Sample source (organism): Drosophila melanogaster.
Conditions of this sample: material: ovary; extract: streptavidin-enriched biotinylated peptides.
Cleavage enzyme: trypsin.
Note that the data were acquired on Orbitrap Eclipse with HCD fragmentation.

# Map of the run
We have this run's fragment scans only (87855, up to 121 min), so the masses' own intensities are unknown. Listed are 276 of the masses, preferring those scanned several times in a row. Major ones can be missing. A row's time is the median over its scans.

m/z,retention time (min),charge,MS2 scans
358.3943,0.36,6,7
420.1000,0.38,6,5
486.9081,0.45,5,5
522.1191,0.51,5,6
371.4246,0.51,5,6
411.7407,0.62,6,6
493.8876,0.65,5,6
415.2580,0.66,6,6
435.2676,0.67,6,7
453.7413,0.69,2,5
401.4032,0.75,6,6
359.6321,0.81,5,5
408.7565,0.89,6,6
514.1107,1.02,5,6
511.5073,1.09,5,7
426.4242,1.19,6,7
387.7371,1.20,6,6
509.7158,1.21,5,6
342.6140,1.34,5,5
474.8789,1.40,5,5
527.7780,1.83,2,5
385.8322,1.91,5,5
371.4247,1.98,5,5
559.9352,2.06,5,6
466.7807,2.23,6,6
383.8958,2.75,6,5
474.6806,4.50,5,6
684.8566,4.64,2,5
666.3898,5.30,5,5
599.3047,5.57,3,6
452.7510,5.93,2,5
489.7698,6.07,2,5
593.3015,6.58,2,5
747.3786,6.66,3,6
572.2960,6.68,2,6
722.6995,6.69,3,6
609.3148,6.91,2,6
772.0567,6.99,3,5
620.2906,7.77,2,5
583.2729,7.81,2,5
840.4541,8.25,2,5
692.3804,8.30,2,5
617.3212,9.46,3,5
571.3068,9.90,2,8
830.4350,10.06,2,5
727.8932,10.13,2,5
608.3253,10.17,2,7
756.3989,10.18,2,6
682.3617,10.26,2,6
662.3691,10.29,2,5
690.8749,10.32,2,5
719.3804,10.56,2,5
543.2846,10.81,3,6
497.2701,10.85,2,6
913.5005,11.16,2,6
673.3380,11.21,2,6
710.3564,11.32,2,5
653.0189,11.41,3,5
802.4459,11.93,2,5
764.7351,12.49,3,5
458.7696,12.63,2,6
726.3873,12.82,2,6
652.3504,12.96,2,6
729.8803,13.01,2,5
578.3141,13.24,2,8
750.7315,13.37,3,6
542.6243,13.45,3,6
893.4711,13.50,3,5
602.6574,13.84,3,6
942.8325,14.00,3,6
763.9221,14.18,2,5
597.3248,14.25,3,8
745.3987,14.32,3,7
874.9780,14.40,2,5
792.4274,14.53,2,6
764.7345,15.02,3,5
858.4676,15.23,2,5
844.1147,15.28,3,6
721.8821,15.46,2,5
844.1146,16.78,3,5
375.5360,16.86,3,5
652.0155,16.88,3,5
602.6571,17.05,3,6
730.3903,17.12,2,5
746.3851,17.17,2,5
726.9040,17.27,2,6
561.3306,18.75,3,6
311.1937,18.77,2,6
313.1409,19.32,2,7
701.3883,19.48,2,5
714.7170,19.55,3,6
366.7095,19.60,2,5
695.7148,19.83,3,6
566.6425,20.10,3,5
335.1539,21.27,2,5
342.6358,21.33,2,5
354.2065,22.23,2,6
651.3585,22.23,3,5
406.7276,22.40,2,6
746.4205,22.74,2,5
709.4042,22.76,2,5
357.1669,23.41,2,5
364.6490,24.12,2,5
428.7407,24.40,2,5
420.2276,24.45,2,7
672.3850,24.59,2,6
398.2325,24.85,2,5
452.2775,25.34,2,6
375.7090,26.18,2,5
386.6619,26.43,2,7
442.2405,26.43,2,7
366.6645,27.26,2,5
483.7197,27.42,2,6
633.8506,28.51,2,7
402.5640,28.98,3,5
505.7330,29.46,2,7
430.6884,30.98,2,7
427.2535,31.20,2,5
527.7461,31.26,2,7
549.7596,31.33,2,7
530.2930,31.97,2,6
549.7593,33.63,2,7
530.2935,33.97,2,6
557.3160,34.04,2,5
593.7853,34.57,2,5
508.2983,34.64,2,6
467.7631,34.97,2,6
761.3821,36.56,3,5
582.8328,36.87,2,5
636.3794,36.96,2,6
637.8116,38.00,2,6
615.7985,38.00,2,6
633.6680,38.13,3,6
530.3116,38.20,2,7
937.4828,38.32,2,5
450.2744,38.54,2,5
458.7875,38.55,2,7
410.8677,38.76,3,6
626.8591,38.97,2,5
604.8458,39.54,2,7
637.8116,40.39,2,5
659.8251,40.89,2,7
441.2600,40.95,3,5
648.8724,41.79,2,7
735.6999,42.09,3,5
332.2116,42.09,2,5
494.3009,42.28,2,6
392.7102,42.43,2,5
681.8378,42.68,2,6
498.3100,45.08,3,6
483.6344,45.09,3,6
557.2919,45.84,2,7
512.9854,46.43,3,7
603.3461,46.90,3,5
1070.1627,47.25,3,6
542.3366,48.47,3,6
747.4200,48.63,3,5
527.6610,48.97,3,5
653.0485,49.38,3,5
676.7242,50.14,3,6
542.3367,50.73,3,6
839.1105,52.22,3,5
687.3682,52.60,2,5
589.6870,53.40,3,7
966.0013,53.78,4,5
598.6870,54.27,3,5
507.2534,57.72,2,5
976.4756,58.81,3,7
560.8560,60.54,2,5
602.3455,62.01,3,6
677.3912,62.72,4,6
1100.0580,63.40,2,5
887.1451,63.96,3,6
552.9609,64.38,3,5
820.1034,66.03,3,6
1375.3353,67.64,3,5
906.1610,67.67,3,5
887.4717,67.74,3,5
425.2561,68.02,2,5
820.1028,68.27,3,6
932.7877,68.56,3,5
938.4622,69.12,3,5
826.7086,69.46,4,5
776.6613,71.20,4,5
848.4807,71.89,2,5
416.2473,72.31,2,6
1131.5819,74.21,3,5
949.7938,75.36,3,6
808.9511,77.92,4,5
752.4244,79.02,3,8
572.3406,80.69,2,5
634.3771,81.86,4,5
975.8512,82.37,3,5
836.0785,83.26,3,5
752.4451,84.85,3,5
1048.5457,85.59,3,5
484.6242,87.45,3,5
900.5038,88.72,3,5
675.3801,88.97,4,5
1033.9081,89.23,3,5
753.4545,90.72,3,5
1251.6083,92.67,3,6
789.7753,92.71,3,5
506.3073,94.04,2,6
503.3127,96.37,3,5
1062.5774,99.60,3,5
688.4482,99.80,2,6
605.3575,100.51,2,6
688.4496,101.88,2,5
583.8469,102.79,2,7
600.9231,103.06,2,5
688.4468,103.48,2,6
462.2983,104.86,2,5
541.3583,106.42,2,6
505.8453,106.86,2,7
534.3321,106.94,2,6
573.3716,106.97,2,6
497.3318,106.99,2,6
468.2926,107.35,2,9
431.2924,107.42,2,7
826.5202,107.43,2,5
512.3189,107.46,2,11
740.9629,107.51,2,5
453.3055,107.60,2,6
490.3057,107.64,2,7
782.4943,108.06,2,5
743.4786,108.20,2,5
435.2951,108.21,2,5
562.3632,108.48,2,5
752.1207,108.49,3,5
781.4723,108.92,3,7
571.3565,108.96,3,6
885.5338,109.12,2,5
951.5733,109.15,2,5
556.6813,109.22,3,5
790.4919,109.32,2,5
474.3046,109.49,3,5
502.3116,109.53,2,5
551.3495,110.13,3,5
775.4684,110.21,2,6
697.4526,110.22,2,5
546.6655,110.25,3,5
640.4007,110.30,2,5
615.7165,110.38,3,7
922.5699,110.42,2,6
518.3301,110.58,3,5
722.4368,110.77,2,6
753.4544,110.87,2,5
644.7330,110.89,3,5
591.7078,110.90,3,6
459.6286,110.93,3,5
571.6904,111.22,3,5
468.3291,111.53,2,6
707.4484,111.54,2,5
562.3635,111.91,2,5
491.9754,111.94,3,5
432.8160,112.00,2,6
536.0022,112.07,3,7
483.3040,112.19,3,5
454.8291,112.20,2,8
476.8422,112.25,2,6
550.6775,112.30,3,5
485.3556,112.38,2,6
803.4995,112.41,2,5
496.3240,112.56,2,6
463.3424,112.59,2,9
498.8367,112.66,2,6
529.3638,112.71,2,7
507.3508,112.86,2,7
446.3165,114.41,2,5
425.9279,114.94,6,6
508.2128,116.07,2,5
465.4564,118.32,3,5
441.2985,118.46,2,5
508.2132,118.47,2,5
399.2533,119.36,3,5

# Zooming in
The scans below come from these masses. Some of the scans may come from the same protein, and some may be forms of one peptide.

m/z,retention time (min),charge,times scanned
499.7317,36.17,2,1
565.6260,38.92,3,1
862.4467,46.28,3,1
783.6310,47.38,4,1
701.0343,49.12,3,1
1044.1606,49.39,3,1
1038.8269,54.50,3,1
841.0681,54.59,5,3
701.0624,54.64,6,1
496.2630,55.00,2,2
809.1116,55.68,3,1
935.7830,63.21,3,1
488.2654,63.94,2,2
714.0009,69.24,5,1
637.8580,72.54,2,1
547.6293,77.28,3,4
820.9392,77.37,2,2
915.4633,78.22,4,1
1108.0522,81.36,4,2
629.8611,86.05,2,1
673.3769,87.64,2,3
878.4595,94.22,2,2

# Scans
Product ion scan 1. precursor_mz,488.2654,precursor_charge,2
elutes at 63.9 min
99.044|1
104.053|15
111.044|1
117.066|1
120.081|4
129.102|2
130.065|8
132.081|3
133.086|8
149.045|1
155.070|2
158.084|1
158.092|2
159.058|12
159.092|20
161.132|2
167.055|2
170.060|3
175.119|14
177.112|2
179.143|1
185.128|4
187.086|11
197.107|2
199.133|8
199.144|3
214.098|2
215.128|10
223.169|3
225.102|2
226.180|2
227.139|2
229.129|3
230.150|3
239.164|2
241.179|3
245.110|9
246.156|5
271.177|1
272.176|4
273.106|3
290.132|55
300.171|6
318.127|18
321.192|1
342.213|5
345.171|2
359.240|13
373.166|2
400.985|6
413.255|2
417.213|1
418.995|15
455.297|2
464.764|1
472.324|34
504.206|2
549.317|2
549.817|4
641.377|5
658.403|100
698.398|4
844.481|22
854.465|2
What it could be: {"MWWLLAR": "99%"}
Source protein: Small ribosomal subunit protein uS2 (sta, P38979)
Labelled peaks: {"104.053": "M immonium", "158.092": "y1-NH3", "159.092": "W immonium", "175.119": "y1", "185.128": "internal LA", "229.129": "y2-NH3", "246.156": "y2", "272.176": "internal WL-CO", "290.132": "a2", "300.171": "internal WL", "318.127": "b2", "321.192": "y5-NH3 2+", "342.213": "y3-NH3", "345.171": "internal WW-CO", "359.240": "y3", "373.166": "internal WW", "413.255": "internal WLL", "455.297": "y4-NH3", "472.324": "y4", "504.206": "b3", "641.377": "y5-NH3", "658.403": "y5", "844.481": "y6"}

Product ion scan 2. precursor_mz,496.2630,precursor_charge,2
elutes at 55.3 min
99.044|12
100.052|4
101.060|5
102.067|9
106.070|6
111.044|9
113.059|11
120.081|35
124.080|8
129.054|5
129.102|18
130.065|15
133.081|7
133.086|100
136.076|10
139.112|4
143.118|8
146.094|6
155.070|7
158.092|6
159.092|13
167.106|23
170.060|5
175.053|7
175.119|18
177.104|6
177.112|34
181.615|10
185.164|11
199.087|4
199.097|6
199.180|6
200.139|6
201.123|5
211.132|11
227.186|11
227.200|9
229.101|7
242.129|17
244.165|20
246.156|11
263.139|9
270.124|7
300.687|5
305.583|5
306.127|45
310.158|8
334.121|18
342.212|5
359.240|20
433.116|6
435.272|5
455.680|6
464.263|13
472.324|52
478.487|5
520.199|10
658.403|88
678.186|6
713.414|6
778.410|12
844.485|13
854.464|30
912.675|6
Against scan 1, this peptide measures about 16.00 Da heavier. Shared peaks include scan 1's y1, y2, y3, y4, y5 and y6. Shifted by that mass: that scan's b2 to 334.121, b3 to 520.199.
What it could be: {"M(+15.99)WWLLAR": "99%"}
Source protein: Small ribosomal subunit protein uS2 (sta, P38979)
Labelled peaks: {"158.092": "y1-NH3", "159.092": "W immonium", "175.119": "y1", "246.156": "y2", "270.124": "b2-CH4SO", "306.127": "a2", "334.121": "b2", "342.212": "y3-NH3", "359.240": "y3", "464.263": "precursor-CH4SO 2+", "472.324": "y4", "520.199": "b3", "658.403": "y5", "844.485": "y6"}

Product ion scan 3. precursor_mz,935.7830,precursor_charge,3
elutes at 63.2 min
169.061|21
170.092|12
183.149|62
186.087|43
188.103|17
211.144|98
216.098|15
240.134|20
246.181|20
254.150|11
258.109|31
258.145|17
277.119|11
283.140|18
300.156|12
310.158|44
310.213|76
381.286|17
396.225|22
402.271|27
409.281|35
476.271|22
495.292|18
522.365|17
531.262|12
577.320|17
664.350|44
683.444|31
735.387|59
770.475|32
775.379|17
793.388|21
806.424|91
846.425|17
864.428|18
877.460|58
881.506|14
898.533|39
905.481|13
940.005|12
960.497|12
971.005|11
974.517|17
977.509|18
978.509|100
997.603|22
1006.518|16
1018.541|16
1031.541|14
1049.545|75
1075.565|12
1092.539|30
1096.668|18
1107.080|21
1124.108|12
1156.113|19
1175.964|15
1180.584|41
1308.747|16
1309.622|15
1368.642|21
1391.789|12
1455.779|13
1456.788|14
What it could be: {"EKLC(+57.02)YVALDFEQEMATAAASTSLEK": "99%"}
Source protein: Actin-57B (Act57B, P53501) (or a close relative)
Labelled peaks: {"240.134": "b2-H2O", "258.109": "internal EQ", "258.145": "b2", "277.119": "internal FE", "300.156": "internal ALD", "476.271": "y4", "531.262": "b4", "577.320": "y5", "664.350": "y6", "735.387": "y7", "775.379": "b6-H2O", "793.388": "b6", "806.424": "y8", "864.428": "b7", "877.460": "y9", "977.509": "b8", "978.509": "y10", "1031.541": "y11-H2O", "1049.545": "y11", "1092.539": "b9", "1180.584": "y12", "1309.622": "y13", "1368.642": "b11"}

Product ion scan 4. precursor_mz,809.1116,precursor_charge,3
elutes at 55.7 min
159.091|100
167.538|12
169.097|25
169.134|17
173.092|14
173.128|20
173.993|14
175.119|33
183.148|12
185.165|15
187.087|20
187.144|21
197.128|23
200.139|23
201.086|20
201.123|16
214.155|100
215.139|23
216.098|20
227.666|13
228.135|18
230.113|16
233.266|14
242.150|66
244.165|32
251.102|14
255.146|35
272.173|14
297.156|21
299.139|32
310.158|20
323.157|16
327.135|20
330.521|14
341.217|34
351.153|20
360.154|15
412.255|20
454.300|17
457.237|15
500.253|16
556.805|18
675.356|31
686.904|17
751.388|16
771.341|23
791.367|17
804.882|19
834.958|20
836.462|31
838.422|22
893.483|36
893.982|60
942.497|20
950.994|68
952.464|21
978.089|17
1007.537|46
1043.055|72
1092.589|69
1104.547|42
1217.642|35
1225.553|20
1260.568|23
What it could be: no peptide assigned

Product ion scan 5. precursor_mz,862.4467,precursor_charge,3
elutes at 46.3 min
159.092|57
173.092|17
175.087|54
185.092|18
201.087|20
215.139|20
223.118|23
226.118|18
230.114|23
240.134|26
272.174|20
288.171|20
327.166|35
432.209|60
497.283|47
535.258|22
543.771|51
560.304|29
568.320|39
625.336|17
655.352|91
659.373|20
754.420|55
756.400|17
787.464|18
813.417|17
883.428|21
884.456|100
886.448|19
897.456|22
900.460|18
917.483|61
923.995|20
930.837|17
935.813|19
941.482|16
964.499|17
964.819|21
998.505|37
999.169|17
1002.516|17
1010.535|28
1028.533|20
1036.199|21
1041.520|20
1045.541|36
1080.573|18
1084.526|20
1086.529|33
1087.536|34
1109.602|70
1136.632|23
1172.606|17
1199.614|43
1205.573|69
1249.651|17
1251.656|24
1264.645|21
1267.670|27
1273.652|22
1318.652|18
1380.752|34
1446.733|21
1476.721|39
What it could be: {"VNDRAQVNLVGTIC(+57.02)QYVSAPQPR": "99%"}
Source protein: GILT-like protein 1 (GILT1, Q95RA9)
Labelled peaks: {"272.174": "y2", "497.283": "y4", "568.320": "y5", "625.336": "b12-H2O 2+", "655.352": "y6", "754.420": "y7", "897.456": "b8", "900.460": "y8-NH3", "917.483": "y8", "1010.535": "b9", "1045.541": "y9", "1109.602": "b10", "1205.573": "y10", "1249.651": "b12-H2O", "1267.670": "b12", "1318.652": "y11", "1380.752": "b13", "1476.721": "y13"}

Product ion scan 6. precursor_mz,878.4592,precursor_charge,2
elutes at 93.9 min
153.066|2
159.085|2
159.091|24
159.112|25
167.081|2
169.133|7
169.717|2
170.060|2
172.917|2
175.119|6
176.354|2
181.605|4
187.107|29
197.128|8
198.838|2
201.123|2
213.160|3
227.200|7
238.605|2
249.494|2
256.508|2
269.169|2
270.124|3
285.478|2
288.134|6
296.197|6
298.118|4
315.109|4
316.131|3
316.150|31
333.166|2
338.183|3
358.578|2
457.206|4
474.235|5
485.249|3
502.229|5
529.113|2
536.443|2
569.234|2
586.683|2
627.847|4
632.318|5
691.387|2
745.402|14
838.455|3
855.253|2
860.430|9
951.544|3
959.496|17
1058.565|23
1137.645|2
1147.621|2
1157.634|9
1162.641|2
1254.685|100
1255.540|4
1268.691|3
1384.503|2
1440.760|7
What it could be: {"SVEWPVVVDLFFYR": "99%"}
Source protein: Small ribosomal subunit protein uS2 (sta, P38979)
Labelled peaks: {"159.091": "W immonium", "159.112": "a2", "169.133": "internal PV-CO", "175.119": "y1", "187.107": "b2", "197.128": "internal PV", "288.134": "internal EW-CO", "296.197": "internal PVV", "298.118": "internal EW-H2O", "316.131": "internal EW", "316.150": "b3", "338.183": "y2", "474.235": "a4", "485.249": "y3", "502.229": "b4", "627.847": "y10 2+", "632.318": "y4", "745.402": "y5", "860.430": "y6", "959.496": "y7", "1058.565": "y8", "1157.634": "y9", "1254.685": "y10", "1440.760": "y11"}

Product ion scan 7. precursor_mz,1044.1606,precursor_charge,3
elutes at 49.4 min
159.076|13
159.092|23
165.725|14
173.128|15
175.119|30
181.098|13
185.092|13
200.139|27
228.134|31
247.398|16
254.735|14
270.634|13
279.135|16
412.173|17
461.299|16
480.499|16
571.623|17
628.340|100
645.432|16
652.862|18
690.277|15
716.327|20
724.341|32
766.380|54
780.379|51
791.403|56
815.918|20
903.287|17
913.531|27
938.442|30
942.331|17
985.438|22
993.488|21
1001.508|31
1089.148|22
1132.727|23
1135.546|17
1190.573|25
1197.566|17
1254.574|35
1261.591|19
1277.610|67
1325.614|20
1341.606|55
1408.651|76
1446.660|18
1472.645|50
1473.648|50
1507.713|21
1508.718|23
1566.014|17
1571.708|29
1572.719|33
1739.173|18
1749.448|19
What it could be: {"C(+39.99)DVDIRKDLYANIVMSGGTTM(+15.99)YPGIADR": "35%", "something unlisted": "65%"}
Source protein: Actin-57B (Act57B, P53501) (or a close relative), if the peptide is right
Labelled peaks: {"175.119": "y1", "181.098": "y3 2+", "628.340": "y6", "780.379": "b13 2+", "791.403": "y7", "938.442": "y8", "985.438": "b8", "1190.573": "y12-CH4SO", "1197.566": "y11", "1254.574": "y12", "1261.591": "b10", "1277.610": "y13-CH4SO", "1341.606": "y13", "1408.651": "y14-CH4SO", "1446.660": "b12", "1472.645": "y14", "1473.648": "y14 M+1", "1507.713": "y15-CH4SO", "1508.718": "y15-CH4SO M+1", "1571.708": "y15", "1572.719": "y15 M+1"}

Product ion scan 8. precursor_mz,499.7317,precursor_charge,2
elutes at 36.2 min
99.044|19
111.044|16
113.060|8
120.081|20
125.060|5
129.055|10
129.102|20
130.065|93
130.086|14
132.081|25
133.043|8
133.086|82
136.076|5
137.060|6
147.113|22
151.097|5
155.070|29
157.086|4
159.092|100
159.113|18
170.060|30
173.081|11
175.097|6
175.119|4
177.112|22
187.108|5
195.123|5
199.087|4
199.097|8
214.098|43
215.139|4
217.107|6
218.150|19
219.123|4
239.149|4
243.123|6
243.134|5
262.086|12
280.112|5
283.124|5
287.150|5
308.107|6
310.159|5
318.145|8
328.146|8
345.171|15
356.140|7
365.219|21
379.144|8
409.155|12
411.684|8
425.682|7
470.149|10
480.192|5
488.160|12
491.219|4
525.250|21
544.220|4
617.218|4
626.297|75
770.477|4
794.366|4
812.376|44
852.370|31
What it could be: {"WWTC(+57.02)FAK": "99%"}
Source protein: Actin-related protein 2/3 complex subunit 3 (Arpc3A, Q9VF28)
Labelled peaks: {"120.081": "F immonium", "129.102": "y1-H2O", "130.086": "y1-NH3", "133.043": "C(cam) immonium", "147.113": "y1", "159.092": "W immonium", "218.150": "y2", "345.171": "a2", "365.219": "y3", "379.144": "internal C(+57.02)FA", "409.155": "internal TC(+57.02)F", "480.192": "internal TC(+57.02)FA", "491.219": "precursor-NH3 2+", "525.250": "y4", "626.297": "y5", "794.366": "y6-H2O", "812.376": "y6"}

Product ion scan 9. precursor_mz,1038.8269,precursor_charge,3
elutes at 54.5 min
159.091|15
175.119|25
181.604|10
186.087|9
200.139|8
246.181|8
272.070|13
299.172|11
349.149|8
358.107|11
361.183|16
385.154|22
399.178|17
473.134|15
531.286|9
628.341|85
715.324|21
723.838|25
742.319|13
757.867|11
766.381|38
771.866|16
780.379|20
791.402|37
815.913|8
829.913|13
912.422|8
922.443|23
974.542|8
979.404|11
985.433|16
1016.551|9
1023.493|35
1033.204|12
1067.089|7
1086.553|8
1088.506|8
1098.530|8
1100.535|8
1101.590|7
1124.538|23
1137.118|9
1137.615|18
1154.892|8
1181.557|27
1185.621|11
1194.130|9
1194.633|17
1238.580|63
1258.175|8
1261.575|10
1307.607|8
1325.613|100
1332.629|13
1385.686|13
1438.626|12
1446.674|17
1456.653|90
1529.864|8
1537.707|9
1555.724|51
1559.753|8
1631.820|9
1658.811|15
What it could be: {"C(+39.99)DVDIRKDLYANIVMSGGTTMYPGIADR": "70%", "something unlisted": "30%"}
Source protein: Actin-57B (Act57B, P53501) (or a close relative), if the peptide is right
Labelled peaks: {"175.119": "y1", "186.087": "internal AN", "299.172": "internal ANI", "349.149": "internal YAN", "358.107": "b3", "361.183": "y3", "473.134": "b4", "531.286": "y5", "628.341": "y6", "715.324": "b12-NH3 2+", "723.838": "b12 2+", "742.319": "b6", "771.866": "b13-NH3 2+", "780.379": "b13 2+", "791.402": "y7", "829.913": "b14 2+", "922.443": "y8", "985.433": "b8", "1023.493": "y9", "1088.506": "b20-NH3 2+", "1098.530": "b9", "1124.538": "y10", "1181.557": "y11", "1238.580": "y12", "1307.607": "y13-H2O", "1325.613": "y13", "1332.629": "b11", "1446.674": "b12", "1456.653": "y14", "1537.707": "y15-H2O", "1555.724": "y15", "1559.753": "b13", "1658.811": "b14"}

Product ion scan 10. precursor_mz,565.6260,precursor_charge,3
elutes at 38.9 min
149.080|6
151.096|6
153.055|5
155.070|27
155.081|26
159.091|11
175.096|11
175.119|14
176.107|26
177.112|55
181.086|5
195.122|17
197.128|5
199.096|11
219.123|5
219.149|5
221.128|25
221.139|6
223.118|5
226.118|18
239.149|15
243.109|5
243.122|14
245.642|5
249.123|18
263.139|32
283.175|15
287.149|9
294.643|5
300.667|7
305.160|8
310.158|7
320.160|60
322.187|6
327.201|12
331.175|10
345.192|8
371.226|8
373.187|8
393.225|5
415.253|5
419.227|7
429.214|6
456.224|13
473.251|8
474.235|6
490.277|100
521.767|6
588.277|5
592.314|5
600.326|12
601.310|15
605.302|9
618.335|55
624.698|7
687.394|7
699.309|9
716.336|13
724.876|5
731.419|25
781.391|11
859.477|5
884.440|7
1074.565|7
What it could be: {"FTPGAFTNQIQPAFR": "99%"}
Source protein: Small ribosomal subunit protein uS2 (sta, P38979)
Labelled peaks: {"175.119": "y1", "221.128": "a2", "226.118": "internal PGA", "245.642": "y4 2+", "249.123": "b2", "305.160": "y2-NH3", "320.160": "internal AFT", "322.187": "y2", "373.187": "internal PGAF", "393.225": "y3", "456.224": "b5-H2O", "473.251": "y4-NH3", "474.235": "b5", "490.277": "y4", "588.277": "internal PGAFTN", "601.310": "y5-NH3", "618.335": "y5", "731.419": "y6", "859.477": "y7", "1074.565": "y9"}

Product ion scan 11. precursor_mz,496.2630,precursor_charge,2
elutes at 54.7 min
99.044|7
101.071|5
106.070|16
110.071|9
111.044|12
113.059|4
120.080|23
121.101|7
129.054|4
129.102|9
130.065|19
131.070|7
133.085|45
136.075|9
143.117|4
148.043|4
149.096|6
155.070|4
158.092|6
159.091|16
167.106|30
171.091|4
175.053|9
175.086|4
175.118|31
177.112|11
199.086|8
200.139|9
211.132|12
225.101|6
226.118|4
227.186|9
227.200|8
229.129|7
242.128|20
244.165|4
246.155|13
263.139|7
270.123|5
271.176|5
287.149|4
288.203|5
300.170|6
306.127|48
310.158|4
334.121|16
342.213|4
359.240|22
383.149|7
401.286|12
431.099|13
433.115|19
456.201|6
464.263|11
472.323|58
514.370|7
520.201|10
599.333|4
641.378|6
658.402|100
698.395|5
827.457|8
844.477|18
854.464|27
Same precursor as scan 2. The peaks in common include that scan's b2, b3, y1, y2, y3, y4, y5 and y6.
What it could be: {"M(+15.99)WWLLAR": "99%"}
Source protein: Small ribosomal subunit protein uS2 (sta, P38979)
Labelled peaks: {"158.092": "y1-NH3", "159.091": "W immonium", "175.118": "y1", "229.129": "y2-NH3", "246.155": "y2", "270.123": "b2-CH4SO", "300.170": "internal WL", "306.127": "a2", "334.121": "b2", "342.213": "y3-NH3", "359.240": "y3", "456.201": "b3-CH4SO", "464.263": "precursor-CH4SO 2+", "472.323": "y4", "520.201": "b3", "599.333": "internal WWLL", "641.378": "y5-NH3", "658.402": "y5", "827.457": "y6-NH3", "844.477": "y6"}

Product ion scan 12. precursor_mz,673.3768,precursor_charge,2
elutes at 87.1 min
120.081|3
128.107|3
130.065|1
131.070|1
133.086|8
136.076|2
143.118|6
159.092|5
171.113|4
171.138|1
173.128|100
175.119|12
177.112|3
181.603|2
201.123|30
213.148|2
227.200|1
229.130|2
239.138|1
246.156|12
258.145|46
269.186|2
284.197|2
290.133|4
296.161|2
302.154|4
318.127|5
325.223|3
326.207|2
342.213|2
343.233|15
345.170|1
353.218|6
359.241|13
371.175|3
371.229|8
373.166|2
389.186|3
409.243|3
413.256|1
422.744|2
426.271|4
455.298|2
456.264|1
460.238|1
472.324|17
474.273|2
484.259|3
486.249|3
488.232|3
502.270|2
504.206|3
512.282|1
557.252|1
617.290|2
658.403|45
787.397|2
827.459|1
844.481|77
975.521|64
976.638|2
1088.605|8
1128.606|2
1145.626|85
Against scan 1, this peptide measures about 370.22 Da heavier. The peaks in common include that scan's y1, y2, y3, y4, y5 and y6.
What it could be: {"SIGLMWWLLAR": "99%"}
Source protein: Small ribosomal subunit protein uS2 (sta, P38979)
Labelled peaks: {"143.118": "internal IG-CO", "159.092": "W immonium", "171.113": "internal IG", "173.128": "a2", "175.119": "y1", "201.123": "b2", "229.130": "y2-NH3", "246.156": "y2", "258.145": "b3", "284.197": "internal IGL", "290.133": "internal MW-CO", "302.154": "internal GLM", "318.127": "internal MW", "342.213": "y3-NH3", "343.233": "a4", "345.170": "internal WW-CO", "353.218": "b4-H2O", "359.241": "y3", "371.229": "b4", "373.166": "internal WW", "413.256": "internal WLL", "422.744": "y6 2+", "455.298": "y4-NH3", "472.324": "y4", "474.273": "a5", "484.259": "b5-H2O", "486.249": "internal WWL", "488.232": "internal GLMW", "502.270": "b5", "504.206": "internal MWW", "617.290": "internal LMWW", "658.403": "y5", "827.459": "y6-NH3", "844.481": "y6", "975.521": "y7", "1088.605": "y8", "1128.606": "y9-NH3", "1145.626": "y9"}

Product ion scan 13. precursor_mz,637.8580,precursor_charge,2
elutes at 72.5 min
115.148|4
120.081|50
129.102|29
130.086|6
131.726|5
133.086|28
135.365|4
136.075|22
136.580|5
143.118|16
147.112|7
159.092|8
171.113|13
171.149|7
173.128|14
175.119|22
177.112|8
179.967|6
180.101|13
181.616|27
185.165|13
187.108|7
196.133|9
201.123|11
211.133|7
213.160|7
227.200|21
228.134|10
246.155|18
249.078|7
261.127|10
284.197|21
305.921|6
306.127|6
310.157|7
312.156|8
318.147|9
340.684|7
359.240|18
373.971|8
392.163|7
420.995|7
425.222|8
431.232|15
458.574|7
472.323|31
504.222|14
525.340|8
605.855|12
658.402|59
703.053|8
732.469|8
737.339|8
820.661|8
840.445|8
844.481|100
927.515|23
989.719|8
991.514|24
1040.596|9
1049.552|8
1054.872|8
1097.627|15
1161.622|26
Against scan 2, this peptide measures about 283.19 Da heavier. The peaks in common include that scan's y1, y2, y3, y4, y5 and y6.
What it could be: {"IGLM(+15.99)WWLLAR": "99%"}
Source protein: Small ribosomal subunit protein uS2 (sta, P38979)
Labelled peaks: {"143.118": "a2", "159.092": "W immonium", "171.113": "b2", "175.119": "y1", "246.155": "y2", "284.197": "b3", "318.147": "internal GLM(+15.99)", "359.240": "y3", "431.232": "b4", "472.323": "y4", "605.855": "precursor-CH4SO 2+", "658.402": "y5", "844.481": "y6", "927.515": "y7-CH4SO", "991.514": "y7", "1040.596": "y8-CH4SO", "1097.627": "y9-CH4SO", "1161.622": "y9"}

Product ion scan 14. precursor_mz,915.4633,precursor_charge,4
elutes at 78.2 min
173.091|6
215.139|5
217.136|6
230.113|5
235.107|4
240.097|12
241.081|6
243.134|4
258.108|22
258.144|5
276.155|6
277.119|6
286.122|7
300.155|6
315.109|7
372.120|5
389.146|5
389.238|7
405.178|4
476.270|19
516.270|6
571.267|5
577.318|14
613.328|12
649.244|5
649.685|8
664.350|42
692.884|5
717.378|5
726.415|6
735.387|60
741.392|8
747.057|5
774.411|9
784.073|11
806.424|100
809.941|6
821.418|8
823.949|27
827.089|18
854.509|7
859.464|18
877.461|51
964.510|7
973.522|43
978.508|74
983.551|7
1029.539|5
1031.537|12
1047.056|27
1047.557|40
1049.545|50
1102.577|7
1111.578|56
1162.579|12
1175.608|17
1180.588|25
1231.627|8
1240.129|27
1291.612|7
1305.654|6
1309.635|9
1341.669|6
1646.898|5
Relative to scan 3, this peptide measures about 853.50 Da heavier. The peaks in common include that scan's y6, y7, y8, y9, y10, y11, y12 and y13. Shifted by that mass: scan 3's b6 to 1646.898 (b13 here).
What it could be: {"EIVRDIKEKLC(+57.02)YVALDFEQEMATAAASTSLEK": "99%"}
Source protein: Actin-57B (Act57B, P53501) (or a close relative)
Labelled peaks: {"173.091": "internal AT", "215.139": "a2", "230.113": "internal AAS", "240.097": "internal EQ-H2O", "243.134": "b2", "258.108": "internal EQ", "258.144": "y2-H2O", "276.155": "y2", "277.119": "internal FE", "300.155": "internal ALD", "389.146": "internal QEM", "389.238": "y3", "405.178": "internal FEQ", "476.270": "y4", "516.270": "y11-H2O 2+", "577.318": "y5", "613.328": "b5", "664.350": "y6", "692.884": "b11 2+", "717.378": "y7-H2O", "726.415": "b6", "735.387": "y7", "741.392": "b18 3+", "774.411": "b12 2+", "784.073": "b19 3+", "806.424": "y8", "823.949": "b13 2+", "827.089": "b20 3+", "854.509": "b7", "859.464": "b14 2+", "877.461": "y9", "964.510": "b16-H2O 2+", "973.522": "b16 2+", "978.508": "y10", "983.551": "b8", "1031.537": "y11-H2O", "1047.056": "b17 2+", "1047.557": "b17 2+ M+1", "1049.545": "y11", "1102.577": "b18-H2O 2+", "1111.578": "b18 2+", "1162.579": "y12-H2O", "1175.608": "b19 2+", "1180.588": "y12", "1240.129": "b20 2+", "1291.612": "y13-H2O", "1305.654": "b21 2+", "1309.635": "y13", "1646.898": "b13"}

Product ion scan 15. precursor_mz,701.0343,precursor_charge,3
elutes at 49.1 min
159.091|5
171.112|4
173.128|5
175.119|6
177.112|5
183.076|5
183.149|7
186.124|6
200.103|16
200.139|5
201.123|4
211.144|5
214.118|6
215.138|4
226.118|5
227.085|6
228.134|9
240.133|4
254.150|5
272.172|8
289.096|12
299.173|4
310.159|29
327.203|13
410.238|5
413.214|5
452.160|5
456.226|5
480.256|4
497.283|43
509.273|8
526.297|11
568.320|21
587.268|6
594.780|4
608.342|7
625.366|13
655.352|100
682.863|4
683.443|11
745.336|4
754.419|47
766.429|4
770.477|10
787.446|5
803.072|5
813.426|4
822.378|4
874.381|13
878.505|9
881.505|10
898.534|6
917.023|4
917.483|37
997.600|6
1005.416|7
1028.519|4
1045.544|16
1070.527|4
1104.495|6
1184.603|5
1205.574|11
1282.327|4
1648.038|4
Compared with scan 5, the neutral mass is about 484.24 Da lighter. Recurring here: that scan's y2, y4, y5, y6, y7, y8, y9 and y10. Shifted by that mass: that scan's b8 to 413.214 (b4 here), b9 to 526.297 (b5 here), b10 to 625.366 (b6 here).
What it could be: {"AQVNLVGTIC(+57.02)QYVSAPQPR": "99%"}
Source protein: GILT-like protein 1 (GILT1, Q95RA9)
Labelled peaks: {"175.119": "y1", "183.076": "b2-NH3", "186.124": "internal VN-CO", "200.103": "b2", "200.139": "internal QV-CO", "214.118": "internal VN", "215.138": "internal TI", "226.118": "internal PQ", "228.134": "internal QV", "272.172": "y2", "289.096": "internal C(+57.02)Q", "299.173": "b3", "327.203": "internal VNL", "413.214": "b4", "452.160": "internal C(+57.02)QY", "480.256": "y4-NH3", "497.283": "y4", "509.273": "b5-NH3", "526.297": "b5", "568.320": "y5", "594.780": "y10-NH3 2+", "608.342": "b6-NH3", "625.366": "b6", "655.352": "y6", "754.419": "y7", "878.505": "b9-H2O", "917.483": "y8", "1028.519": "y9-NH3", "1045.544": "y9", "1184.603": "b11", "1205.574": "y10"}

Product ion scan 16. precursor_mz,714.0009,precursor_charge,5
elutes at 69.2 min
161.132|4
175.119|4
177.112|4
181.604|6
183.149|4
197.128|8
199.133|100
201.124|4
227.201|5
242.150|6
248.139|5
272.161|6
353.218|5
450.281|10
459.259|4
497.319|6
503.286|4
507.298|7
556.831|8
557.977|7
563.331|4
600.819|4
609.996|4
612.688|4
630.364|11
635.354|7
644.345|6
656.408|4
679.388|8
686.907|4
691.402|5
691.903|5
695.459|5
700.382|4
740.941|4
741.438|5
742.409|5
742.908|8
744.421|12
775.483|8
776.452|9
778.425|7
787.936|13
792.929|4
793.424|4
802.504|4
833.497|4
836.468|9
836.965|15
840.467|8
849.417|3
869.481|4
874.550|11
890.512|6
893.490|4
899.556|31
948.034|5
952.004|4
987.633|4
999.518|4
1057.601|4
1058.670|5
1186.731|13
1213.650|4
What it could be: {"TWEKLQLAARAIVAIDNPSDIFVISSRPIGQR picked at isotope +1": "90%"}
Source protein: Small ribosomal subunit protein uS2 (sta, P38979)
Labelled peaks: {"175.119": "y1", "507.298": "y9 2+", "556.831": "y10 2+", "557.977": "y15 3+", "630.364": "y11 2+", "686.907": "y12 2+", "691.402": "b12 2+", "691.903": "b12 2+ M+1", "740.941": "b13 2+", "741.438": "b13 2+ M+1", "744.421": "y13 2+", "776.452": "b14 2+", "787.936": "y14 2+", "836.468": "y15 2+", "836.965": "y15 2+ M+1", "890.512": "b16 2+", "893.490": "y16 2+"}

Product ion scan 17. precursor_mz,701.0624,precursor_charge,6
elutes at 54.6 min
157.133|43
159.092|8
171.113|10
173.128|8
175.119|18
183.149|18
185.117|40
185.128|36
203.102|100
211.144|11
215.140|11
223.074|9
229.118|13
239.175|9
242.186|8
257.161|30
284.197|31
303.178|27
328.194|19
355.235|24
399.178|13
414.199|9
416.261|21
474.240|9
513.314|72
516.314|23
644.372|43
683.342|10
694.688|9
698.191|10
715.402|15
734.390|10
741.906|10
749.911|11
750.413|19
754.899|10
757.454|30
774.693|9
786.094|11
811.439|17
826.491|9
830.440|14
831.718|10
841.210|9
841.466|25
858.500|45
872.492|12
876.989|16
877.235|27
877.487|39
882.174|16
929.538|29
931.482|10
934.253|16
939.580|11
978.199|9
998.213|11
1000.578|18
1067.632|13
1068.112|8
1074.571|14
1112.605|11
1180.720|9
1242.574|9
What it could be: {"AIVAIDNPSDIFVISSRPIGQRAVLKFAKYTDTTPIAGR": "90%"}
Source protein: Small ribosomal subunit protein uS2 (sta, P38979)
Labelled peaks: {"157.133": "a2", "175.119": "y1", "185.128": "b2", "257.161": "y5 2+", "284.197": "b3", "303.178": "y3", "355.235": "b4", "414.199": "internal AIDN", "416.261": "y4", "513.314": "y5", "715.402": "y7", "830.440": "y8", "841.466": "y15 2+", "931.482": "y9"}

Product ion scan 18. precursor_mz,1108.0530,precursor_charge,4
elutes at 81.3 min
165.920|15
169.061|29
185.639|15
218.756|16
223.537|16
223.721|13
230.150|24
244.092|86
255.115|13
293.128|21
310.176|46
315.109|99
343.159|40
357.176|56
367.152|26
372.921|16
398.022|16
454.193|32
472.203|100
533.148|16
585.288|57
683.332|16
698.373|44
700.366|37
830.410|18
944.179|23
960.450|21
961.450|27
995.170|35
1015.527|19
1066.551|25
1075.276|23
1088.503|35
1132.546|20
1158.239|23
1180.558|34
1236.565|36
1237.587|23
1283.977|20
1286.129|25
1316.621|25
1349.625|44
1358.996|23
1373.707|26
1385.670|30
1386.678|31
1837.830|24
What it could be: {"(+42.01)-SGGLDILSLKEDDITKMLVATTHLGSENVNFQMEQYVYK": "90%"}
Source protein: Small ribosomal subunit protein uS2 (sta, P38979)
Labelled peaks: {"169.061": "b2-H2O", "230.150": "internal TK", "244.092": "b3", "310.176": "y2", "343.159": "internal ENV", "357.176": "b4", "454.193": "b5-H2O", "472.203": "b5", "585.288": "b6", "683.332": "y5-NH3", "698.373": "b7", "700.366": "y5", "960.450": "y7", "1088.503": "y8", "1286.129": "y22 2+", "1349.625": "y10", "1385.670": "b13", "1386.678": "b13 M+1"}

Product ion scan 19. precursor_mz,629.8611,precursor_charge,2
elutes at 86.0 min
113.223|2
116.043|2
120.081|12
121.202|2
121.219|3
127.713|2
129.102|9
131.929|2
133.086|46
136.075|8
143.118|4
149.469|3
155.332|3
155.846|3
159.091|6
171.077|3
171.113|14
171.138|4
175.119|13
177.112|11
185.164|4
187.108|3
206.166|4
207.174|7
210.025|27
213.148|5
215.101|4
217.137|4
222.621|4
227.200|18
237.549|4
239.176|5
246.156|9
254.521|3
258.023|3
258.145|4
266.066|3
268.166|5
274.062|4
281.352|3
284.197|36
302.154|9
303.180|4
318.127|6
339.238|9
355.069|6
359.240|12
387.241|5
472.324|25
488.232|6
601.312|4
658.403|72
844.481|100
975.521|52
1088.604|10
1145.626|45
Relative to scan 13, the neutral mass is about 15.99 Da lighter. The peaks in common include scan 13's b2, b3, y1, y2, y3, y4, y5 and y6. Moved by the same mass: scan 13's y7 to 975.521, y9 to 1145.626.
What it could be: {"IGLMWWLLAR": "99%"}
Source protein: Small ribosomal subunit protein uS2 (sta, P38979)
Labelled peaks: {"143.118": "a2", "159.091": "W immonium", "171.113": "b2", "175.119": "y1", "246.156": "y2", "284.197": "b3", "302.154": "internal GLM", "318.127": "internal MW", "359.240": "y3", "472.324": "y4", "488.232": "internal GLMW", "601.312": "b5", "658.403": "y5", "844.481": "y6", "975.521": "y7", "1088.604": "y8", "1145.626": "y9"}

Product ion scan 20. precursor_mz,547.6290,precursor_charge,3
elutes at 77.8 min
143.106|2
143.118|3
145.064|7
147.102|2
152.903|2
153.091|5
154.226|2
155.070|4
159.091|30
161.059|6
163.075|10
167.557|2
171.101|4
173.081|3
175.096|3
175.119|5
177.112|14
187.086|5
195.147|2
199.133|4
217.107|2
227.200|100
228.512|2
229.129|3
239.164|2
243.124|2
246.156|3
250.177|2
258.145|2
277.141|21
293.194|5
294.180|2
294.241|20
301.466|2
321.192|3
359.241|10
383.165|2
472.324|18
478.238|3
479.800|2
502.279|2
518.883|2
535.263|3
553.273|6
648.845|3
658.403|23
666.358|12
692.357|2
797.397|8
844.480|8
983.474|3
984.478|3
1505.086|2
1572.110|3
Against scan 12, this peptide measures about 295.13 Da heavier. Recurring here: scan 12's y1, y2, y3, y4, y5 and y6. Shifted by that mass: that scan's b3 to 553.273 (b6 here), b4 to 666.358 (b7 here), b5 to 797.397 (b8 here).
What it could be: {"SAHSIGLMWWLLAR": "99%"}
Source protein: Small ribosomal subunit protein uS2 (sta, P38979)
Labelled peaks: {"159.091": "W immonium", "175.119": "y1", "229.129": "y2-NH3", "246.156": "y2", "258.145": "internal SIG", "277.141": "b6 2+", "321.192": "y5-NH3 2+", "359.241": "y3", "383.165": "b4", "472.324": "y4", "478.238": "b5-H2O", "535.263": "b6-H2O", "553.273": "b6", "658.403": "y5", "666.358": "b7", "797.397": "b8", "844.480": "y6", "983.474": "b9", "984.478": "b9 M+1"}

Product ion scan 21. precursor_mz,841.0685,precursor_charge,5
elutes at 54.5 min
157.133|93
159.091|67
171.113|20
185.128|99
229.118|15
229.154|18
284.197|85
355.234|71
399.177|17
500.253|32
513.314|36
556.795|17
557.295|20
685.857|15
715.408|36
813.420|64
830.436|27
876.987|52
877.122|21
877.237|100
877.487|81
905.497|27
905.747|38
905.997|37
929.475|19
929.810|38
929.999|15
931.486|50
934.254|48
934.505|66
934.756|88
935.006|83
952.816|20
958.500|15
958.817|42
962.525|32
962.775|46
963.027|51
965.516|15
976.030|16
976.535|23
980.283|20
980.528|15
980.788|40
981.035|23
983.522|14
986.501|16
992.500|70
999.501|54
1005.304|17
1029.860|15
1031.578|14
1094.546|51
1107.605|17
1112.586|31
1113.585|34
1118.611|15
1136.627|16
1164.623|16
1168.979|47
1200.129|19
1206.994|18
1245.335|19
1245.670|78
The same neutral mass as scan 17, in a different charge state and at about the same time. The peaks in common include scan 17's b2, b3, b4, y5, y7, y8 and y9.
What it could be: {"AIVAIDNPSDIFVISSRPIGQRAVLKFAKYTDTTPIAGR": "90%"}
Source protein: Small ribosomal subunit protein uS2 (sta, P38979)
Labelled peaks: {"157.133": "a2", "185.128": "b2", "284.197": "b3", "355.234": "b4", "513.314": "y5", "715.408": "y7", "830.436": "y8", "931.486": "y9", "1031.578": "y28 3+", "1094.546": "y10", "1136.627": "y31 3+", "1168.979": "y32 3+", "1206.994": "y33 3+", "1245.335": "y34 3+", "1245.670": "y34 3+ M+1"}

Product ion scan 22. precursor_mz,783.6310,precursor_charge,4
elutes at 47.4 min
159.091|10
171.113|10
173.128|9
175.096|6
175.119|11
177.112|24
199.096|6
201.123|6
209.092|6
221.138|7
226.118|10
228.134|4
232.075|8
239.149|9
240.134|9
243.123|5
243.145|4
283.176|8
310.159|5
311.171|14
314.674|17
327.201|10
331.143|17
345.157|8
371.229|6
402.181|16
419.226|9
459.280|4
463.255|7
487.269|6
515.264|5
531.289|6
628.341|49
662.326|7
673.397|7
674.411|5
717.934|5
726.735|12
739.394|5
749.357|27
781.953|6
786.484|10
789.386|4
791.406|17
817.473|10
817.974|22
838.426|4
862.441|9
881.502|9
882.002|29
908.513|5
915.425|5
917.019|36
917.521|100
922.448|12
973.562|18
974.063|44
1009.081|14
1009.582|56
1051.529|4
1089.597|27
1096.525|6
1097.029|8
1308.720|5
What it could be: {"C(+57.02)DVDIRKDLYANIVMSGGTTMYPGIADR": "60%", "something unlisted": "40%"}
Source protein: Actin-57B (Act57B, P53501) (or a close relative), if the peptide is right
Labelled peaks: {"175.119": "y1", "314.674": "y6 2+", "531.289": "y5", "628.341": "y6", "791.406": "y7", "838.426": "b14 2+", "922.448": "y8", "1096.525": "b20-H2O 2+", "1097.029": "b20-NH3 2+"}
Probable second peptide in the scan: GLC(+57.02)AIAQAESLRYKLTGGLAVR, charge 3, m/z 783.10; its peaks: b2 171.113, b3 331.143, b4 402.181, b5 515.264, y7 673.397, y8 786.484

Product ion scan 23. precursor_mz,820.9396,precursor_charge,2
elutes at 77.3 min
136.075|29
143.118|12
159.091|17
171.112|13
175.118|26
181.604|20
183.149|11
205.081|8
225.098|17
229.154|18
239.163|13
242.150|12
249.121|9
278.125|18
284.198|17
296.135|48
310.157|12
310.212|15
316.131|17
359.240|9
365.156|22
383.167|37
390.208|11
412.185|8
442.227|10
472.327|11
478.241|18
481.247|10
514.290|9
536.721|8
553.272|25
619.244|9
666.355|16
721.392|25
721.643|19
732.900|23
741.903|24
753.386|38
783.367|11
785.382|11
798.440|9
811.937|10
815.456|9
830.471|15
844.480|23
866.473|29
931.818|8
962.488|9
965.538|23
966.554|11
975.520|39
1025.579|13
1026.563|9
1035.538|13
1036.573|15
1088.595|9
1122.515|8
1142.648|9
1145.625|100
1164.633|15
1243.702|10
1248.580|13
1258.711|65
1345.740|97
The same neutral mass as scan 20, in a different charge state and at about the same time. Shared peaks include that scan's b4, b6, b7, y1, y3, y4 and y6.
What it could be: {"SAHSIGLMWWLLAR": "99%"}
Source protein: Small ribosomal subunit protein uS2 (sta, P38979)
Labelled peaks: {"143.118": "internal IG-CO", "159.091": "W immonium", "171.112": "internal IG", "175.118": "y1", "225.098": "internal HS", "278.125": "b3-H2O", "284.198": "internal IGL", "296.135": "b3", "359.240": "y3", "365.156": "b4-H2O", "383.167": "b4", "472.327": "y4", "478.241": "b5-H2O", "553.272": "b6", "666.355": "b7", "732.900": "y12-H2O 2+", "741.903": "y12 2+", "811.937": "precursor-H2O 2+", "844.480": "y6", "975.520": "y7", "1088.595": "y8", "1145.625": "y9", "1258.711": "y10", "1345.740": "y11"}

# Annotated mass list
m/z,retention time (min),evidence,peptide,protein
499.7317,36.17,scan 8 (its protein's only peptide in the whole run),WWTC(+57.02)FAK,Arpc3A (rests on one peptide)
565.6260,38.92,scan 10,FTPGAFTNQIQPAFR,sta
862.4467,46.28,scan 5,VNDRAQVNLVGTIC(+57.02)QYVSAPQPR,GILT1
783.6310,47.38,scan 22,C(+57.02)DVDIRKDLYANIVMSGGTTMYPGIADR (uncertain),"Act57B (or a close relative), if the peptide is right"
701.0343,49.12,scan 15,AQVNLVGTIC(+57.02)QYVSAPQPR,GILT1
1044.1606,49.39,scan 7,C(+39.99)DVDIRKDLYANIVMSGGTTM(+15.99)YPGIADR (only a guess),"Act57B (or a close relative), if the peptide is right"
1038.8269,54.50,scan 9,C(+39.99)DVDIRKDLYANIVMSGGTTMYPGIADR (uncertain),"Act57B (or a close relative), if the peptide is right"
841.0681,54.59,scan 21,AIVAIDNPSDIFVISSRPIGQRAVLKFAKYTDTTPIAGR,sta
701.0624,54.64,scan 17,AIVAIDNPSDIFVISSRPIGQRAVLKFAKYTDTTPIAGR,sta
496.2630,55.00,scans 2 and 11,M(+15.99)WWLLAR,sta
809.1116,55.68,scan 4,unknown,-
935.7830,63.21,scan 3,EKLC(+57.02)YVALDFEQEMATAAASTSLEK,Act57B (or a close relative)
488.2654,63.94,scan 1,MWWLLAR,sta
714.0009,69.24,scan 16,TWEKLQLAARAIVAIDNPSDIFVISSRPIGQR picked at isotope +1,sta
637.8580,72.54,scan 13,IGLM(+15.99)WWLLAR,sta
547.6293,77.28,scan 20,SAHSIGLMWWLLAR,sta
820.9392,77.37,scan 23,SAHSIGLMWWLLAR,sta
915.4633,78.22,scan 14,EIVRDIKEKLC(+57.02)YVALDFEQEMATAAASTSLEK,Act57B (or a close relative)
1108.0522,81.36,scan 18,(+42.01)-SGGLDILSLKEDDITKMLVATTHLGSENVNFQMEQYVYK,sta
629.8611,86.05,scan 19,IGLMWWLLAR,sta
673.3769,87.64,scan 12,SIGLMWWLLAR,sta
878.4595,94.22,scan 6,SVEWPVVVDLFFYR,sta

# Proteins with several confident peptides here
- Scans 1, 2, 6, 10, 11, 12, 13, 16, 17, 18, 19, 20, 21 and 23: 9 peptides of Small ribosomal subunit protein uS2 (sta, P38979). These scans cover residues 2-40, 54-117, 167-180 and 192-205 of its 270 residues.
- Scans 3 and 14: 2 peptides of Actin-57B (Act57B, P53501). These scans cover residues 208-239 of its 376 residues. Each could also come from a close relative. Scans 7, 9 and 22 may belong here too.
- Scans 5 and 15: 2 peptides of GILT-like protein 1 (GILT1, Q95RA9). These scans cover residues 195-217 of its 250 residues.